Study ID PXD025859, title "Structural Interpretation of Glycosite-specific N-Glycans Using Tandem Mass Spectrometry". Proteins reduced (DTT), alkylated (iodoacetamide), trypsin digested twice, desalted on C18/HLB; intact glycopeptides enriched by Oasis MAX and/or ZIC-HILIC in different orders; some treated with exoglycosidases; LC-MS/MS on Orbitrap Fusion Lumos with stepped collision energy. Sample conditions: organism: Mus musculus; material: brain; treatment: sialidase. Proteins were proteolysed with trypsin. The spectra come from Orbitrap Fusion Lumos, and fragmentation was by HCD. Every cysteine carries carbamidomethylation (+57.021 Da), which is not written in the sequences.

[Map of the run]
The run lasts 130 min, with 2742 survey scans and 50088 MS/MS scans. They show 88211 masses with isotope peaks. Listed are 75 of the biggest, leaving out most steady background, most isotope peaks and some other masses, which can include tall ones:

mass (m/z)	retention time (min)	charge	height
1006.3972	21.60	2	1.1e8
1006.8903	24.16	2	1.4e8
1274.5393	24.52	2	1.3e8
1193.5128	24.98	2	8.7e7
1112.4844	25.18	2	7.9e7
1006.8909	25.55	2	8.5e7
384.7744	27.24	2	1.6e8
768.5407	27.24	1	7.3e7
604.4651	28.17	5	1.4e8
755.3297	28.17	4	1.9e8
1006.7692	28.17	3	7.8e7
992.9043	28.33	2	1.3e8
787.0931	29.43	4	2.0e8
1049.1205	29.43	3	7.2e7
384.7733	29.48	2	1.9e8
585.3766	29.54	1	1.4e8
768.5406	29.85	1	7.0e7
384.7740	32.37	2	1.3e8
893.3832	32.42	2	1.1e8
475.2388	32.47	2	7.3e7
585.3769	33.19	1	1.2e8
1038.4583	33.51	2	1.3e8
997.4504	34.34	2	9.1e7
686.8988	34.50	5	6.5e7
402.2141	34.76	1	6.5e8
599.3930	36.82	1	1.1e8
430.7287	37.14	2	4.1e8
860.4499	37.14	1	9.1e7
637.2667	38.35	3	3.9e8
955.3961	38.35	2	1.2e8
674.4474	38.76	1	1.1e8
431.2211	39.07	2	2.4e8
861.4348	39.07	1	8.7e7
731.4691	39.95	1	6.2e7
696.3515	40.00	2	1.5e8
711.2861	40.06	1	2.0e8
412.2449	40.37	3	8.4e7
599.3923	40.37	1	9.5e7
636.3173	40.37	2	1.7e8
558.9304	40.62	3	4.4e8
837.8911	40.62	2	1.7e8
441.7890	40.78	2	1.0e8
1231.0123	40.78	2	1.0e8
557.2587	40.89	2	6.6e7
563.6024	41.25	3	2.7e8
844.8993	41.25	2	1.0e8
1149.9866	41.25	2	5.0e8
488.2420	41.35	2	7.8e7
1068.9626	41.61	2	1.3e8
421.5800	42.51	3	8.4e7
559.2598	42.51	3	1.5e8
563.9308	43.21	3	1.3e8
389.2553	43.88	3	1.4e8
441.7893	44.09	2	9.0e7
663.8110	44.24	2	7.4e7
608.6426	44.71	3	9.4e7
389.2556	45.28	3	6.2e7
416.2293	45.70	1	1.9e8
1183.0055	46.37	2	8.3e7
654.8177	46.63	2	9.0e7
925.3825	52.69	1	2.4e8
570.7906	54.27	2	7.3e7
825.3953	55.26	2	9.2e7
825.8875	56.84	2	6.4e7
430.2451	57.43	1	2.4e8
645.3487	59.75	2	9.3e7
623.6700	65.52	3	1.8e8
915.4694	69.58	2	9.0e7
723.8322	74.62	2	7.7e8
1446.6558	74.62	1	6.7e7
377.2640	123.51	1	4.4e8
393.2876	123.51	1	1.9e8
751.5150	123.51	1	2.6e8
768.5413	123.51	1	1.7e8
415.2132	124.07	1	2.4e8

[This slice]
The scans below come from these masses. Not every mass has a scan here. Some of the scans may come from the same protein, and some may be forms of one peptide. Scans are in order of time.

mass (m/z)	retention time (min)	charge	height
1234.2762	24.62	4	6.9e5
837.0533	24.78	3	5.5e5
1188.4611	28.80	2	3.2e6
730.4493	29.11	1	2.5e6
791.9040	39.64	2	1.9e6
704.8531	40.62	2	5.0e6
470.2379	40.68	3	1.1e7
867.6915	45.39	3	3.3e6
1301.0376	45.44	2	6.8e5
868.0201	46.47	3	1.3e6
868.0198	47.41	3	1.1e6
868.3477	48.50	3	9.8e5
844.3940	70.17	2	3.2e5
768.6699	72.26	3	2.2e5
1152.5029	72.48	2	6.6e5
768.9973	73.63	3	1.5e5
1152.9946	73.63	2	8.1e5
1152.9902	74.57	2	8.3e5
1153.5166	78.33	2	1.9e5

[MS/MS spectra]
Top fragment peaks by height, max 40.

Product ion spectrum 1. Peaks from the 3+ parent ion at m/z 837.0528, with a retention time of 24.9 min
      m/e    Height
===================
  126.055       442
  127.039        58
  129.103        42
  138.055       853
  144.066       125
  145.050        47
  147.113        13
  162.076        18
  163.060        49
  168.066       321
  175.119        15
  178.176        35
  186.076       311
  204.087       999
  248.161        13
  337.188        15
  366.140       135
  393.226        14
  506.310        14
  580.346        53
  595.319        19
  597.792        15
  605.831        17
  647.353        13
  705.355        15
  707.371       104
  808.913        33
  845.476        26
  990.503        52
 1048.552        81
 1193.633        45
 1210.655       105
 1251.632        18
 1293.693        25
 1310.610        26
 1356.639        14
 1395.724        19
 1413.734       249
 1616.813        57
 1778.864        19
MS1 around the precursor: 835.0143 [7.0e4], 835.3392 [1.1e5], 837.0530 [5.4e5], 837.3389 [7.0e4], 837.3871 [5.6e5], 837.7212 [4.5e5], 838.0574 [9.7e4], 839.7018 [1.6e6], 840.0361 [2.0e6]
Interpretation: VGVHIN[Glycan:HexNAc4Hex3]NTQTK - fairly confident, 90%
From: Contactin-associated protein-like 2 (Cntnap2, Q9CPW0)
Assignments: a2 at 129.103, ox HexNAc fragment at 138.055, ox HexNAc fragment at 144.066, y1 at 147.113, ox HexNAc-2H2O at 168.066, ox HexNAc-H2O at 186.076, ox HexNAc at 204.087, y2 at 248.161, ox HexHexNAc at 366.140, b4 at 393.226, b5 at 506.310, Y0^2 at 605.831, y6 at 705.355, Y1^2 at 707.371, Y2^2 at 808.913, Y0 at 1210.655, Y1 at 1413.734, Y2 at 1616.813, Y3 at 1778.864

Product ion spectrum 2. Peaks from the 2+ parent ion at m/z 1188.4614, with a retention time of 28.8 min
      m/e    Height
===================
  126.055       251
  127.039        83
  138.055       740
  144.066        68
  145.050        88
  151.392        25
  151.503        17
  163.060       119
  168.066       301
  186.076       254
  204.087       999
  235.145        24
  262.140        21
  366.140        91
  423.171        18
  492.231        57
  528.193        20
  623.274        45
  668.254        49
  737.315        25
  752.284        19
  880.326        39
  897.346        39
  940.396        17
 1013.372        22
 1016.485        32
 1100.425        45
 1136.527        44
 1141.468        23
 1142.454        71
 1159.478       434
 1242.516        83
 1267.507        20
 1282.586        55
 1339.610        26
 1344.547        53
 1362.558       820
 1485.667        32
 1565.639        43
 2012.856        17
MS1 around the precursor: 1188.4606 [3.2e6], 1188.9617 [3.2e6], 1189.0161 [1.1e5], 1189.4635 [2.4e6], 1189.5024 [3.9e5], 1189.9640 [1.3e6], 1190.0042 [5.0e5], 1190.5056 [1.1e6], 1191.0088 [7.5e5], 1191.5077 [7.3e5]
Interpretation: VYCNMTEDK with an N-glycan of about 1216 Da, composition not settled - fairly confident, 90%
From: Contactin-associated protein-like 2 (Cntnap2, Q9CPW0)
Assignments: ox HexNAc fragment at 138.055, ox HexNAc fragment at 144.066, ox HexNAc-2H2O at 168.066, ox HexNAc-H2O at 186.076, ox HexNAc at 204.087, a2 at 235.145, y2 at 262.140, ox HexHexNAc at 366.140, b3 at 423.171, y4 at 492.231, ox Hex2HexNAc at 528.193, y5 at 623.274, b5 at 668.254, y6 at 737.315, y7 at 897.346, b8 at 1013.372, Y0 at 1159.478, Y1 at 1362.558, Y2 at 1565.639

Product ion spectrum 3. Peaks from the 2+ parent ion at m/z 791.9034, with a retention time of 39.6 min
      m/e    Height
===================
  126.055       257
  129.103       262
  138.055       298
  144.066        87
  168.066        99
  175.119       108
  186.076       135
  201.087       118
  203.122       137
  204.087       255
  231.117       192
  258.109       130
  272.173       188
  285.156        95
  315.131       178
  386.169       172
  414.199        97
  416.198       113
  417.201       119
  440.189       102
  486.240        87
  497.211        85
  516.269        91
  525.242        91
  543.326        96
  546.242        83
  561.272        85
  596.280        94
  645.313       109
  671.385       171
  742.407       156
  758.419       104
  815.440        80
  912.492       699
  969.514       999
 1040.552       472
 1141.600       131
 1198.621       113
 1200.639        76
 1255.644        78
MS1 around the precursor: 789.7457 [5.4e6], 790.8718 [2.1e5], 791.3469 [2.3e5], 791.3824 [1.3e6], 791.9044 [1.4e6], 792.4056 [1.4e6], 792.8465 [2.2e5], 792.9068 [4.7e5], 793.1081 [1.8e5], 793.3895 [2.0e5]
Interpretation: GVGGGGGTAGPGSGAGTLPR - confident, 99%
From: Mitochondrial import receptor subunit TOM70 (Tomm70, Q9CZW5)
Assignments: a2 at 129.103, y1 at 175.119, y2 at 272.173, b8-H2O at 525.242, y5 at 543.326, b9-H2O at 596.280, y7 at 671.385, y8 at 758.419, y9 at 815.440, y10 at 912.492, y11 at 969.514, y12 at 1040.552, y13 at 1141.600, y14 at 1198.621, y15 at 1255.644

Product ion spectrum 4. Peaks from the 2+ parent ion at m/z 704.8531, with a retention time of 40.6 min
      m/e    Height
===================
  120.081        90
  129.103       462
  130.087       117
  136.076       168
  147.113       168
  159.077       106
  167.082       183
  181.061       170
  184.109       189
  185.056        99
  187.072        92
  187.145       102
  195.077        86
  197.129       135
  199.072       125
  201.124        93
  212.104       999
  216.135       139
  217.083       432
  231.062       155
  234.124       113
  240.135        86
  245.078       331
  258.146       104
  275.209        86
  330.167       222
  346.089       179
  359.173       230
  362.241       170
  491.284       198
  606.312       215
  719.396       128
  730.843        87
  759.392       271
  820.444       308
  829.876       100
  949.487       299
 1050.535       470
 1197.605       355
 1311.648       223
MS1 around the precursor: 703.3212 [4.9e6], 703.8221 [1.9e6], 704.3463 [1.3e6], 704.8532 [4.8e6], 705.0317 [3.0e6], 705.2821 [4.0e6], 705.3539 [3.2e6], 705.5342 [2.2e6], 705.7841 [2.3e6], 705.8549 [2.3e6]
Interpretation: PNFTETIDESKK - confident, 99%
From: Contactin-associated protein-like 2 (Cntnap2, Q9CPW0)
Assignments: imm F at 120.081, y1-H2O at 129.103, y1-NH3 at 130.087, y1 at 147.113, a2 at 184.109, b2-NH3 at 195.077, int ES-H2O at 199.072, b2 at 212.104, int SK at 216.135, int ES at 217.083, int DE at 245.078, y2 at 275.209, int TID at 330.167, b3 at 359.173, y3 at 362.241, y4 at 491.284, y5 at 606.312, y6 at 719.396, y7 at 820.444, y8 at 949.487, y9 at 1050.535, y10 at 1197.605, y11 at 1311.648

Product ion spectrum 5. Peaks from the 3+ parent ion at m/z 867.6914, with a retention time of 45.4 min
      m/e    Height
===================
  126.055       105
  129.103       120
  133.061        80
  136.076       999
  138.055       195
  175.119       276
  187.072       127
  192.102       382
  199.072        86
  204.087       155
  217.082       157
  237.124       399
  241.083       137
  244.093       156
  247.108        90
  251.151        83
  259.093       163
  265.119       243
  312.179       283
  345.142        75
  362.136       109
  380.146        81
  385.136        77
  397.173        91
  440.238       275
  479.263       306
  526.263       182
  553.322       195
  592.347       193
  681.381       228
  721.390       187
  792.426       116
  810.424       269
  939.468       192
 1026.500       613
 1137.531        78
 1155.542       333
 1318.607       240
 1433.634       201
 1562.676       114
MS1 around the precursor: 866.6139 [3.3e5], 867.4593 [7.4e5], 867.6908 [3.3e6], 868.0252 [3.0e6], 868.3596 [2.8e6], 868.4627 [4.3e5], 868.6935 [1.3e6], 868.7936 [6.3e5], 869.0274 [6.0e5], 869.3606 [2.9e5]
Interpretation: YTDQSGEEEEDYESEEQLQHR - confident, 99%
From: Ubiquinone biosynthesis protein COQ9, mitochondrial (Coq9, Q8K1Z0)
Assignments: imm Y at 136.076, y1 at 175.119, int GE at 187.072, int TD-H2O at 199.072, int TD at 217.082, a2 at 237.124, int EE-H2O at 241.083, int DQ at 244.093, b2-H2O at 247.108, int EE at 259.093, b2 at 265.119, y2 at 312.179, int TDQ at 345.142, b3-H2O at 362.136, b3 at 380.146, y3 at 440.238, y4 at 553.322, y5 at 681.381, y6 at 810.424, y7 at 939.468, y8 at 1026.500, y9-H2O at 1137.531, y9 at 1155.542, y10 at 1318.607, y11 at 1433.634, y12 at 1562.676

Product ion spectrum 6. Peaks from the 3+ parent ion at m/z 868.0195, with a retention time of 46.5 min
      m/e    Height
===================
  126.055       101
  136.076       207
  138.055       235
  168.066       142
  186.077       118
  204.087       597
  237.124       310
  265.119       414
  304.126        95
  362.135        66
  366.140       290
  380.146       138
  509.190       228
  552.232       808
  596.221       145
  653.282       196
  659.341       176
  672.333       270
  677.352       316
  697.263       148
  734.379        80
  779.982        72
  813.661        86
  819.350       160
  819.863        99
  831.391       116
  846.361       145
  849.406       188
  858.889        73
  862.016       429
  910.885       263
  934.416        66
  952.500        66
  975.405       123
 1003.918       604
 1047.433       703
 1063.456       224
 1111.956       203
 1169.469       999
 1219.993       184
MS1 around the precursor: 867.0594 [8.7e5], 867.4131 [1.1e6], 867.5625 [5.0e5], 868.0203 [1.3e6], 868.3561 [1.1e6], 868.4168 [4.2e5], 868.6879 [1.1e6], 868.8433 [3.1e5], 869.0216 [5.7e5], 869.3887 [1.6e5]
Interpretation: YTDQ[Deamidated]SGEEEEDYESEEQLQHR - fairly confident, 90%
From: Ubiquinone biosynthesis protein COQ9, mitochondrial (Coq9, Q8K1Z0)
Assignments: imm Y at 136.076, a2 at 237.124, b2 at 265.119, b3-H2O at 362.135, b3 at 380.146, b4 at 509.190, b5 at 596.221, y19^3 at 779.982, y20^3 at 813.661, y13^2 at 846.361, p-H2O^3 at 862.016, y14^2 at 910.885, y15^2 at 975.405, y16^2 at 1003.918, y17^2 at 1047.433, y18^2 at 1111.956, y19^2 at 1169.469, y20^2 at 1219.993

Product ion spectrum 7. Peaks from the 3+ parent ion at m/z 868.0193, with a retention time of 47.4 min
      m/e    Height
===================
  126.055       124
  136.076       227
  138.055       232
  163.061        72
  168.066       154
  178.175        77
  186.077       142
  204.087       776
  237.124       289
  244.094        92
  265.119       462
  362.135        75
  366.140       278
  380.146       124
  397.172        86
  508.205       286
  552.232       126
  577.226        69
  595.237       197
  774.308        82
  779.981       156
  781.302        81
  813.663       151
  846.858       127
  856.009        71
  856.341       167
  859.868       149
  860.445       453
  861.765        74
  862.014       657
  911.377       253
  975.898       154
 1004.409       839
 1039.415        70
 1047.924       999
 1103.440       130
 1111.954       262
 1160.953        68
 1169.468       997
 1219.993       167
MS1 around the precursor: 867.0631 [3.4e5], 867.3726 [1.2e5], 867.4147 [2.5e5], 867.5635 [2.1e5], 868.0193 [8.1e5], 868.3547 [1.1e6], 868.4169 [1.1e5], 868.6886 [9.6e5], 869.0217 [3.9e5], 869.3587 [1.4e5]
Interpretation: YTDQSGEEEEDYESEEQ[Deamidated]LQHR - tentative, 45%; alternatively YTDQSGEEEEDYESEEQLQ[Deamidated]HR - doubtful, 35%; alternatively another sequence or form - doubtful, 20%
These differ only in where the modification sits.
From: Ubiquinone biosynthesis protein COQ9, mitochondrial (Coq9, Q8K1Z0), if the peptide is right
Assignments for the first candidate: imm Y at 136.076, a2 at 237.124, int DQ at 244.094, b2 at 265.119, b3-H2O at 362.135, b3 at 380.146, b4 at 508.205, b5-H2O at 577.226, b5 at 595.237, y19^3 at 779.981, b7 at 781.302, y20^3 at 813.663, y13^2 at 846.858, p-H2O^3 at 862.014, y14^2 at 911.377, y15^2 at 975.898, y16^2 at 1004.409, y17-NH3^2 at 1039.415, y17^2 at 1047.924, y18-NH3^2 at 1103.440, y18^2 at 1111.954, y19-NH3^2 at 1160.953, y19^2 at 1169.468, y20^2 at 1219.993

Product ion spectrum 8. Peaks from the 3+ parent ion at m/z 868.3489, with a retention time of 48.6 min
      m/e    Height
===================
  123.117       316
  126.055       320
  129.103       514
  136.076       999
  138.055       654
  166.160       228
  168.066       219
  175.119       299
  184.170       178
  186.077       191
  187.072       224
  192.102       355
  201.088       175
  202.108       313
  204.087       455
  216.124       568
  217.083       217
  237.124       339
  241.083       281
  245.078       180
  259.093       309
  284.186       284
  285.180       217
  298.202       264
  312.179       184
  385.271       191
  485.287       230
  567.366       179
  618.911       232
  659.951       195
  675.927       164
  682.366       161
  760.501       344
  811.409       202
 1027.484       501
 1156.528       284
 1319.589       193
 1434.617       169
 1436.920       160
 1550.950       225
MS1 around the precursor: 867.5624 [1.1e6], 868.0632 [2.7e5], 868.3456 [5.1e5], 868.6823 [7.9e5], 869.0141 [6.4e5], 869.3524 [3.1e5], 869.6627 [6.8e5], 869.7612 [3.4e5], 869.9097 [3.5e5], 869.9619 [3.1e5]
Interpretation: YTDQ[Deamidated]SGEEEEDYESEEQLQ[Deamidated]HR - tentative, 45%; alternatively YTDQ[Deamidated]SGEEEEDYESEEQ[Deamidated]LQHR - doubtful, 30%; alternatively YTDQSGEEEEDYESEEQ[Deamidated]LQHR via the M+1 peak - doubtful, 10%; alternatively another sequence or form - doubtful, 15%
From: Ubiquinone biosynthesis protein COQ9, mitochondrial (Coq9, Q8K1Z0)
Assignments for the first candidate: imm Y at 136.076, y1 at 175.119, a2 at 237.124, y2 at 312.179, y5 at 682.366, y6 at 811.409, y8 at 1027.484, y9 at 1156.528, y10 at 1319.589, y11 at 1434.617

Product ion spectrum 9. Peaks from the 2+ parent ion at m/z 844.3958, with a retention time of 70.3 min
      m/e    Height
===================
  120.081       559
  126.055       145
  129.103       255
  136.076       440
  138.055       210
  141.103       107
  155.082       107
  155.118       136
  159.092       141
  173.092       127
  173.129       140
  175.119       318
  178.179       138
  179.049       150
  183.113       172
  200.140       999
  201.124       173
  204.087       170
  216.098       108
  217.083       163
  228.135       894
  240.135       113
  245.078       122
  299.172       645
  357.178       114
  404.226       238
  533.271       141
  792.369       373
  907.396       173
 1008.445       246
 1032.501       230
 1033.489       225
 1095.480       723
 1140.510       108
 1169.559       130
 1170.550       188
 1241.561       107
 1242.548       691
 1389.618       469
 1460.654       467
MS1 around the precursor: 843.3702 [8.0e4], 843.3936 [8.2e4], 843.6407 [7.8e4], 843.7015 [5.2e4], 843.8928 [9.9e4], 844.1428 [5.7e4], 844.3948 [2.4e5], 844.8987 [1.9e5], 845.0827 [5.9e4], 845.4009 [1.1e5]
Interpretation: NIAFFSTN[Deamidated]CVEGTAR - confident, 99%
From: Sodium/potassium-transporting ATPase subunit alpha-1 (Atp1a1, Q8VDN2)
Assignments: imm F at 120.081, int TA-H2O at 155.082, int TA at 173.092, y1 at 175.119, a2 at 200.140, int TN[Deamidated] at 217.083, b2 at 228.135, b3 at 299.172, y4 at 404.226, y5 at 533.271, y7 at 792.369, y8 at 907.396, y9 at 1008.445, y10 at 1095.480, y11 at 1242.548, y12 at 1389.618, y13 at 1460.654

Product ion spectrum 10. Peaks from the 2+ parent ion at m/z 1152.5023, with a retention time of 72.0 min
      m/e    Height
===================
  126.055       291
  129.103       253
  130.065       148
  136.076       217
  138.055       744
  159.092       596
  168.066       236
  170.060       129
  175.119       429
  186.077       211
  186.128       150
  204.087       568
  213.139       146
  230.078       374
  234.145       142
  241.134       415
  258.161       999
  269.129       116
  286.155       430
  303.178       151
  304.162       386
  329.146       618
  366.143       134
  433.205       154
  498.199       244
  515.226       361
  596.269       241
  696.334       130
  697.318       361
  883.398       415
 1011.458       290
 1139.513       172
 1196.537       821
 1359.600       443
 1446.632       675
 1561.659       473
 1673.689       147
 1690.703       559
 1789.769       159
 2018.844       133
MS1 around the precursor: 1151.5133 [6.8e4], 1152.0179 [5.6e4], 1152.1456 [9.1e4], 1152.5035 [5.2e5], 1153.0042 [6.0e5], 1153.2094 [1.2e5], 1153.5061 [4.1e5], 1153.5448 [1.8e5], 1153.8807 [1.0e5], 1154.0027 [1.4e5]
Interpretation: WVNDVEDSYGQQWTYEQ[Deamidated]R - fairly confident, 95%
From: Sodium/potassium-transporting ATPase subunit alpha-1 (Atp1a1, Q8VDN2)
Assignments: imm Y at 136.076, imm W at 159.092, y1 at 175.119, int ND at 230.078, a2 at 258.161, b2 at 286.155, y2 at 304.162, int VND at 329.146, y3 at 433.205, b4-NH3 at 498.199, b4 at 515.226, y4 at 596.269, y5 at 697.318, y6 at 883.398, y7 at 1011.458, y8 at 1139.513, y9 at 1196.537, y10 at 1359.600, y11 at 1446.632, y12 at 1561.659, y13-NH3 at 1673.689, y13 at 1690.703, y14 at 1789.769, y16 at 2018.844

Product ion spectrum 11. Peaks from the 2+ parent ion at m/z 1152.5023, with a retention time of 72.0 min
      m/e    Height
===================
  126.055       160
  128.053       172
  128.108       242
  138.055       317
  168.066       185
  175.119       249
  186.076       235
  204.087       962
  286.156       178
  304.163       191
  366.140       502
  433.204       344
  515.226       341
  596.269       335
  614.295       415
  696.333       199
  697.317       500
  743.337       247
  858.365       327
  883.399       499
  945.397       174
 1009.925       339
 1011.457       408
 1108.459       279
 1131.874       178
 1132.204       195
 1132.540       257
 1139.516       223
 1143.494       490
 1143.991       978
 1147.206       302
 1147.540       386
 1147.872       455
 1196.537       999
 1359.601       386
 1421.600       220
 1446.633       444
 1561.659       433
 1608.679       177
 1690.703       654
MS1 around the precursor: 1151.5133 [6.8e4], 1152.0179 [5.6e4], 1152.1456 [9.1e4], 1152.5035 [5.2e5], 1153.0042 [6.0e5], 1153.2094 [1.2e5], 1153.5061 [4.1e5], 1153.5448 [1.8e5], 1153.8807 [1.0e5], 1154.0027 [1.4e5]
The same precursor as scan 10 and at about the same time. The peaks in common include scan 10's y6, y7, y8, y9, y10, y11, y12 and y13.
Interpretation: WVNDVEDSYGQQWTYEQ[Deamidated]R - confident, 99%
From: Sodium/potassium-transporting ATPase subunit alpha-1 (Atp1a1, Q8VDN2)
Assignments: y1 at 175.119, b2 at 286.156, y2 at 304.163, y3 at 433.204, b4 at 515.226, y4 at 596.269, b5 at 614.295, y5 at 697.317, b6 at 743.337, b7 at 858.365, y6 at 883.399, b8 at 945.397, y16^2 at 1009.925, y7 at 1011.457, b9 at 1108.459, y8 at 1139.516, p-H2O^2 at 1143.494, p-NH3^2 at 1143.991, y9 at 1196.537, y10 at 1359.601, b12 at 1421.600, y11 at 1446.633, y12 at 1561.659, y13 at 1690.703

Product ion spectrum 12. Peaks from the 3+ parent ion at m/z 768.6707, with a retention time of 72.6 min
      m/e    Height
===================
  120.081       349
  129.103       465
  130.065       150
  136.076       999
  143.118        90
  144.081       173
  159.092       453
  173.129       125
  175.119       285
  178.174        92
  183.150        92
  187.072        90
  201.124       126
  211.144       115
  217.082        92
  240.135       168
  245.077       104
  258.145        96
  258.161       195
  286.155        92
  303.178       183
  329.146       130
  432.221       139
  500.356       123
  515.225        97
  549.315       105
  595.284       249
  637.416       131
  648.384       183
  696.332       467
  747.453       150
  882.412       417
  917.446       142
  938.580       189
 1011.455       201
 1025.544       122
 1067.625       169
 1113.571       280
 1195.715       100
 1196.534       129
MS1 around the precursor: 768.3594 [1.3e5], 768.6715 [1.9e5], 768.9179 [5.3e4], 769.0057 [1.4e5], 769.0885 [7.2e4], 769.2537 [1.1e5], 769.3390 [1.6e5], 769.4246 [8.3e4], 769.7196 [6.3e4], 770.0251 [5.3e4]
Same neutral mass as scan 10, in a different charge state. A modification may sit on another residue here, which would move the fragments between the two sites. Shared peaks include scan 10's b2, b4, y1, y7 and y9.
Interpretation: WVNDVEDSYGQQ[Deamidated]WTYEQR - fairly confident, 95%
From: Sodium/potassium-transporting ATPase subunit alpha-1 (Atp1a1, Q8VDN2)
Assignments: imm Y at 136.076, imm W at 159.092, y1 at 175.119, int ED-CO at 217.082, int ED at 245.077, a2 at 258.161, b2 at 286.155, y2 at 303.178, int VND at 329.146, y3 at 432.221, b4 at 515.225, y4 at 595.284, y5 at 696.332, y6 at 882.412, y7 at 1011.455, y9 at 1196.534

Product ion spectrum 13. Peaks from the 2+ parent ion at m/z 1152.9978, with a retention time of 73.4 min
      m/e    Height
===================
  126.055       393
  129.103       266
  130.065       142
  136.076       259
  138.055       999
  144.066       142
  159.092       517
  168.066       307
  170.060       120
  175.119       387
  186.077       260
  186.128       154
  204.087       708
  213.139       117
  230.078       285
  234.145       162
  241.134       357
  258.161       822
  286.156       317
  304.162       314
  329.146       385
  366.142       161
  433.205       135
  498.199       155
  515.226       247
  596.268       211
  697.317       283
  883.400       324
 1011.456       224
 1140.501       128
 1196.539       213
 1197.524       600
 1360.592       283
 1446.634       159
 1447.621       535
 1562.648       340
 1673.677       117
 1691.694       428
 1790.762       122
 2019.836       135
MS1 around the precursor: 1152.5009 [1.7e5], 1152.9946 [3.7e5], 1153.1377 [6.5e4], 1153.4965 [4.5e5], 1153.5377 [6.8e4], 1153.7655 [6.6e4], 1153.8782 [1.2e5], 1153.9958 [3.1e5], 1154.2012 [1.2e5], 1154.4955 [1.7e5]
Relative to scan 12, this peptide measures about 0.99 Da heavier. The peaks in common include scan 12's b2, b4, y1 and y7. Shifted by that mass: scan 12's y2 to 304.162, y3 to 433.205, y4 to 596.268, y5 to 697.317, y6 to 883.400.
Interpretation: WVNDVEDSYGQ[Deamidated]QWTYEQ[Deamidated]R - fairly confident, 95%
From: Sodium/potassium-transporting ATPase subunit alpha-1 (Atp1a1, Q8VDN2)
Assignments: imm Y at 136.076, imm W at 159.092, y1 at 175.119, int ND at 230.078, a2 at 258.161, b2 at 286.156, y2 at 304.162, int VND at 329.146, y3 at 433.205, b4-NH3 at 498.199, b4 at 515.226, y4 at 596.268, y5 at 697.317, y6 at 883.400, y7 at 1011.456, y8 at 1140.501, y9 at 1197.524, y10 at 1360.592, y11 at 1447.621, y12 at 1562.648, y13-H2O at 1673.677, y13 at 1691.694, y14 at 1790.762, y16 at 2019.836

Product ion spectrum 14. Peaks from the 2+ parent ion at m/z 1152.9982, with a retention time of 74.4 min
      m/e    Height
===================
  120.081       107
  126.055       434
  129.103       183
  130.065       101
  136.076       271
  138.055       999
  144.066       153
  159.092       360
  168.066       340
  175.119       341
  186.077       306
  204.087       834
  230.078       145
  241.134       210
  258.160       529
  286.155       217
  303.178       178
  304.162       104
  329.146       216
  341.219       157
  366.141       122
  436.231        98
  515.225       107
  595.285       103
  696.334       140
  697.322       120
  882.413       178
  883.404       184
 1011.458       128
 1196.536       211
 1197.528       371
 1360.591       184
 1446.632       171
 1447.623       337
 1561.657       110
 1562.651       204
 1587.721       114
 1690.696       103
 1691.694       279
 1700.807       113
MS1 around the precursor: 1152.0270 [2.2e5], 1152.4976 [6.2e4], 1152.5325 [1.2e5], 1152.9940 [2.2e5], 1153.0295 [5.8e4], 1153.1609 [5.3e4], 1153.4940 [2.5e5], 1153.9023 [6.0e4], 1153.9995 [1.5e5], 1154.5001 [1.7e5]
The same precursor as scan 13. A modification may sit on another residue here, which would move the fragments between the two sites. Shared peaks include that scan's b4, y1, y7, y9, y10, y11, y12 and y13.
Interpretation: WVNDVEDSYGQ[Deamidated]Q[Deamidated]WTYEQR - fairly confident, 90%; alternatively WVNDVEDSYGQQ[Deamidated]WTYEQR via the M+1 peak - doubtful, 5%
The extra dalton could be deamidation or an isotope peak.
From: Sodium/potassium-transporting ATPase subunit alpha-1 (Atp1a1, Q8VDN2)
Assignments for the first candidate: imm Y at 136.076, imm W at 159.092, y1 at 175.119, int ND at 230.078, a2 at 258.160, b2 at 286.155, y2 at 303.178, int VND at 329.146, b4 at 515.225, y4 at 595.285, y5 at 696.334, y6 at 882.413, y7 at 1011.458, y9 at 1197.528, y10 at 1360.591, y11 at 1447.623, y12 at 1562.651, y13 at 1691.694

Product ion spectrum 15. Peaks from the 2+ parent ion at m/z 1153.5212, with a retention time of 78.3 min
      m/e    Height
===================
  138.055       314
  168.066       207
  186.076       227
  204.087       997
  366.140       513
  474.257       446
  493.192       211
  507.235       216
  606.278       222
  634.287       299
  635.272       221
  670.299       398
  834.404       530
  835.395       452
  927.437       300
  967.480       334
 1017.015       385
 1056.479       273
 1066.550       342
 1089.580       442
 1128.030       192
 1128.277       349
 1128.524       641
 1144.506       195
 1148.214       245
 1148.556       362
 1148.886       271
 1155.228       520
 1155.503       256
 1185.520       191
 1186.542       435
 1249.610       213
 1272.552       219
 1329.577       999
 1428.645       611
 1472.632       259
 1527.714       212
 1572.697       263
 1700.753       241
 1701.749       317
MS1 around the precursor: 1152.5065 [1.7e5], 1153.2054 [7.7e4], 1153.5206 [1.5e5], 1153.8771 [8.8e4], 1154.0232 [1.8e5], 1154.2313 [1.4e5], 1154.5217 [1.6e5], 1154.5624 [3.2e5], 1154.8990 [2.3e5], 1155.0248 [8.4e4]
Interpretation: YEQ[Deamidated]AIQ[Deamidated]CYTEAISLCPTEK - tentative, 40%; alternatively another sequence or form - tentative, 60%
From: Mitochondrial import receptor subunit TOM70 (Tomm70, Q9CZW5), if the peptide is right
Assignments: y4 at 474.257, b4 at 493.192, b5 at 606.278, y5 at 634.287, y7 at 834.404, p-H2O^2 at 1144.506, b12 at 1472.632, y14 at 1700.753, y14+i at 1701.749

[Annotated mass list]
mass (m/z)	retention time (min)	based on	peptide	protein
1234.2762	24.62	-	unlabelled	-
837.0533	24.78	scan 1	VGVHIN[Glycan:HexNAc4Hex3]NTQTK	Cntnap2
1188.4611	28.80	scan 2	VYCNMTEDK plus an N-glycan near 1216 Da; its composition is open	Cntnap2
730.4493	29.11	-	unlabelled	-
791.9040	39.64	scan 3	GVGGGGGTAGPGSGAGTLPR	Tomm70
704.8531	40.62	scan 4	PNFTETIDESKK	Cntnap2
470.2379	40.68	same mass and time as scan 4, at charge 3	PNFTETIDESKK	Cntnap2
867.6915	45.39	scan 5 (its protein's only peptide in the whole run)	YTDQSGEEEEDYESEEQLQHR	Coq9 (rests on one peptide)
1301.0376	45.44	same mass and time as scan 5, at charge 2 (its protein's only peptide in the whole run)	YTDQSGEEEEDYESEEQLQHR	Coq9 (rests on one peptide)
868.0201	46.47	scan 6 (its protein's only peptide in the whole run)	YTDQ[Deamidated]SGEEEEDYESEEQLQHR	Coq9 (rests on one peptide)
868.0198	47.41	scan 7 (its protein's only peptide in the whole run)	YTDQSGEEEEDYESEEQ[Deamidated]LQHR (only a guess)	Coq9, if the peptide is right (rests on one peptide)
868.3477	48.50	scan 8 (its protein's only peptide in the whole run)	YTDQ[Deamidated]SGEEEEDYESEEQLQ[Deamidated]HR (modification uncertain)	Coq9 (rests on one peptide)
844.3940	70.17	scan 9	NIAFFSTN[Deamidated]CVEGTAR	Atp1a1
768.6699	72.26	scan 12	WVNDVEDSYGQQ[Deamidated]WTYEQR	Atp1a1
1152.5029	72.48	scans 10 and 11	WVNDVEDSYGQQWTYEQ[Deamidated]R	Atp1a1
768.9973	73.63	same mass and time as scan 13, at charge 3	WVNDVEDSYGQ[Deamidated]QWTYEQ[Deamidated]R	Atp1a1
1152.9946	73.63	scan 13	WVNDVEDSYGQ[Deamidated]QWTYEQ[Deamidated]R	Atp1a1
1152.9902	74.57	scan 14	WVNDVEDSYGQ[Deamidated]Q[Deamidated]WTYEQR	Atp1a1
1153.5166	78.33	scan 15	YEQ[Deamidated]AIQ[Deamidated]CYTEAISLCPTEK (only a guess)	Tomm70, if the peptide is right

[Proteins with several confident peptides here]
- Scans 1, 2 and 4: 3 peptides of Contactin-associated protein-like 2 (Cntnap2, Q9CPW0). These scans cover residues 431-441, 627-635 and 1317-1328 of its 1332 residues.
- Scans 9, 10, 11, 12, 13 and 14: 2 peptides of Sodium/potassium-transporting ATPase subunit alpha-1 (Atp1a1, Q8VDN2). These scans cover residues 241-255 and 894-911 of its 1023 residues.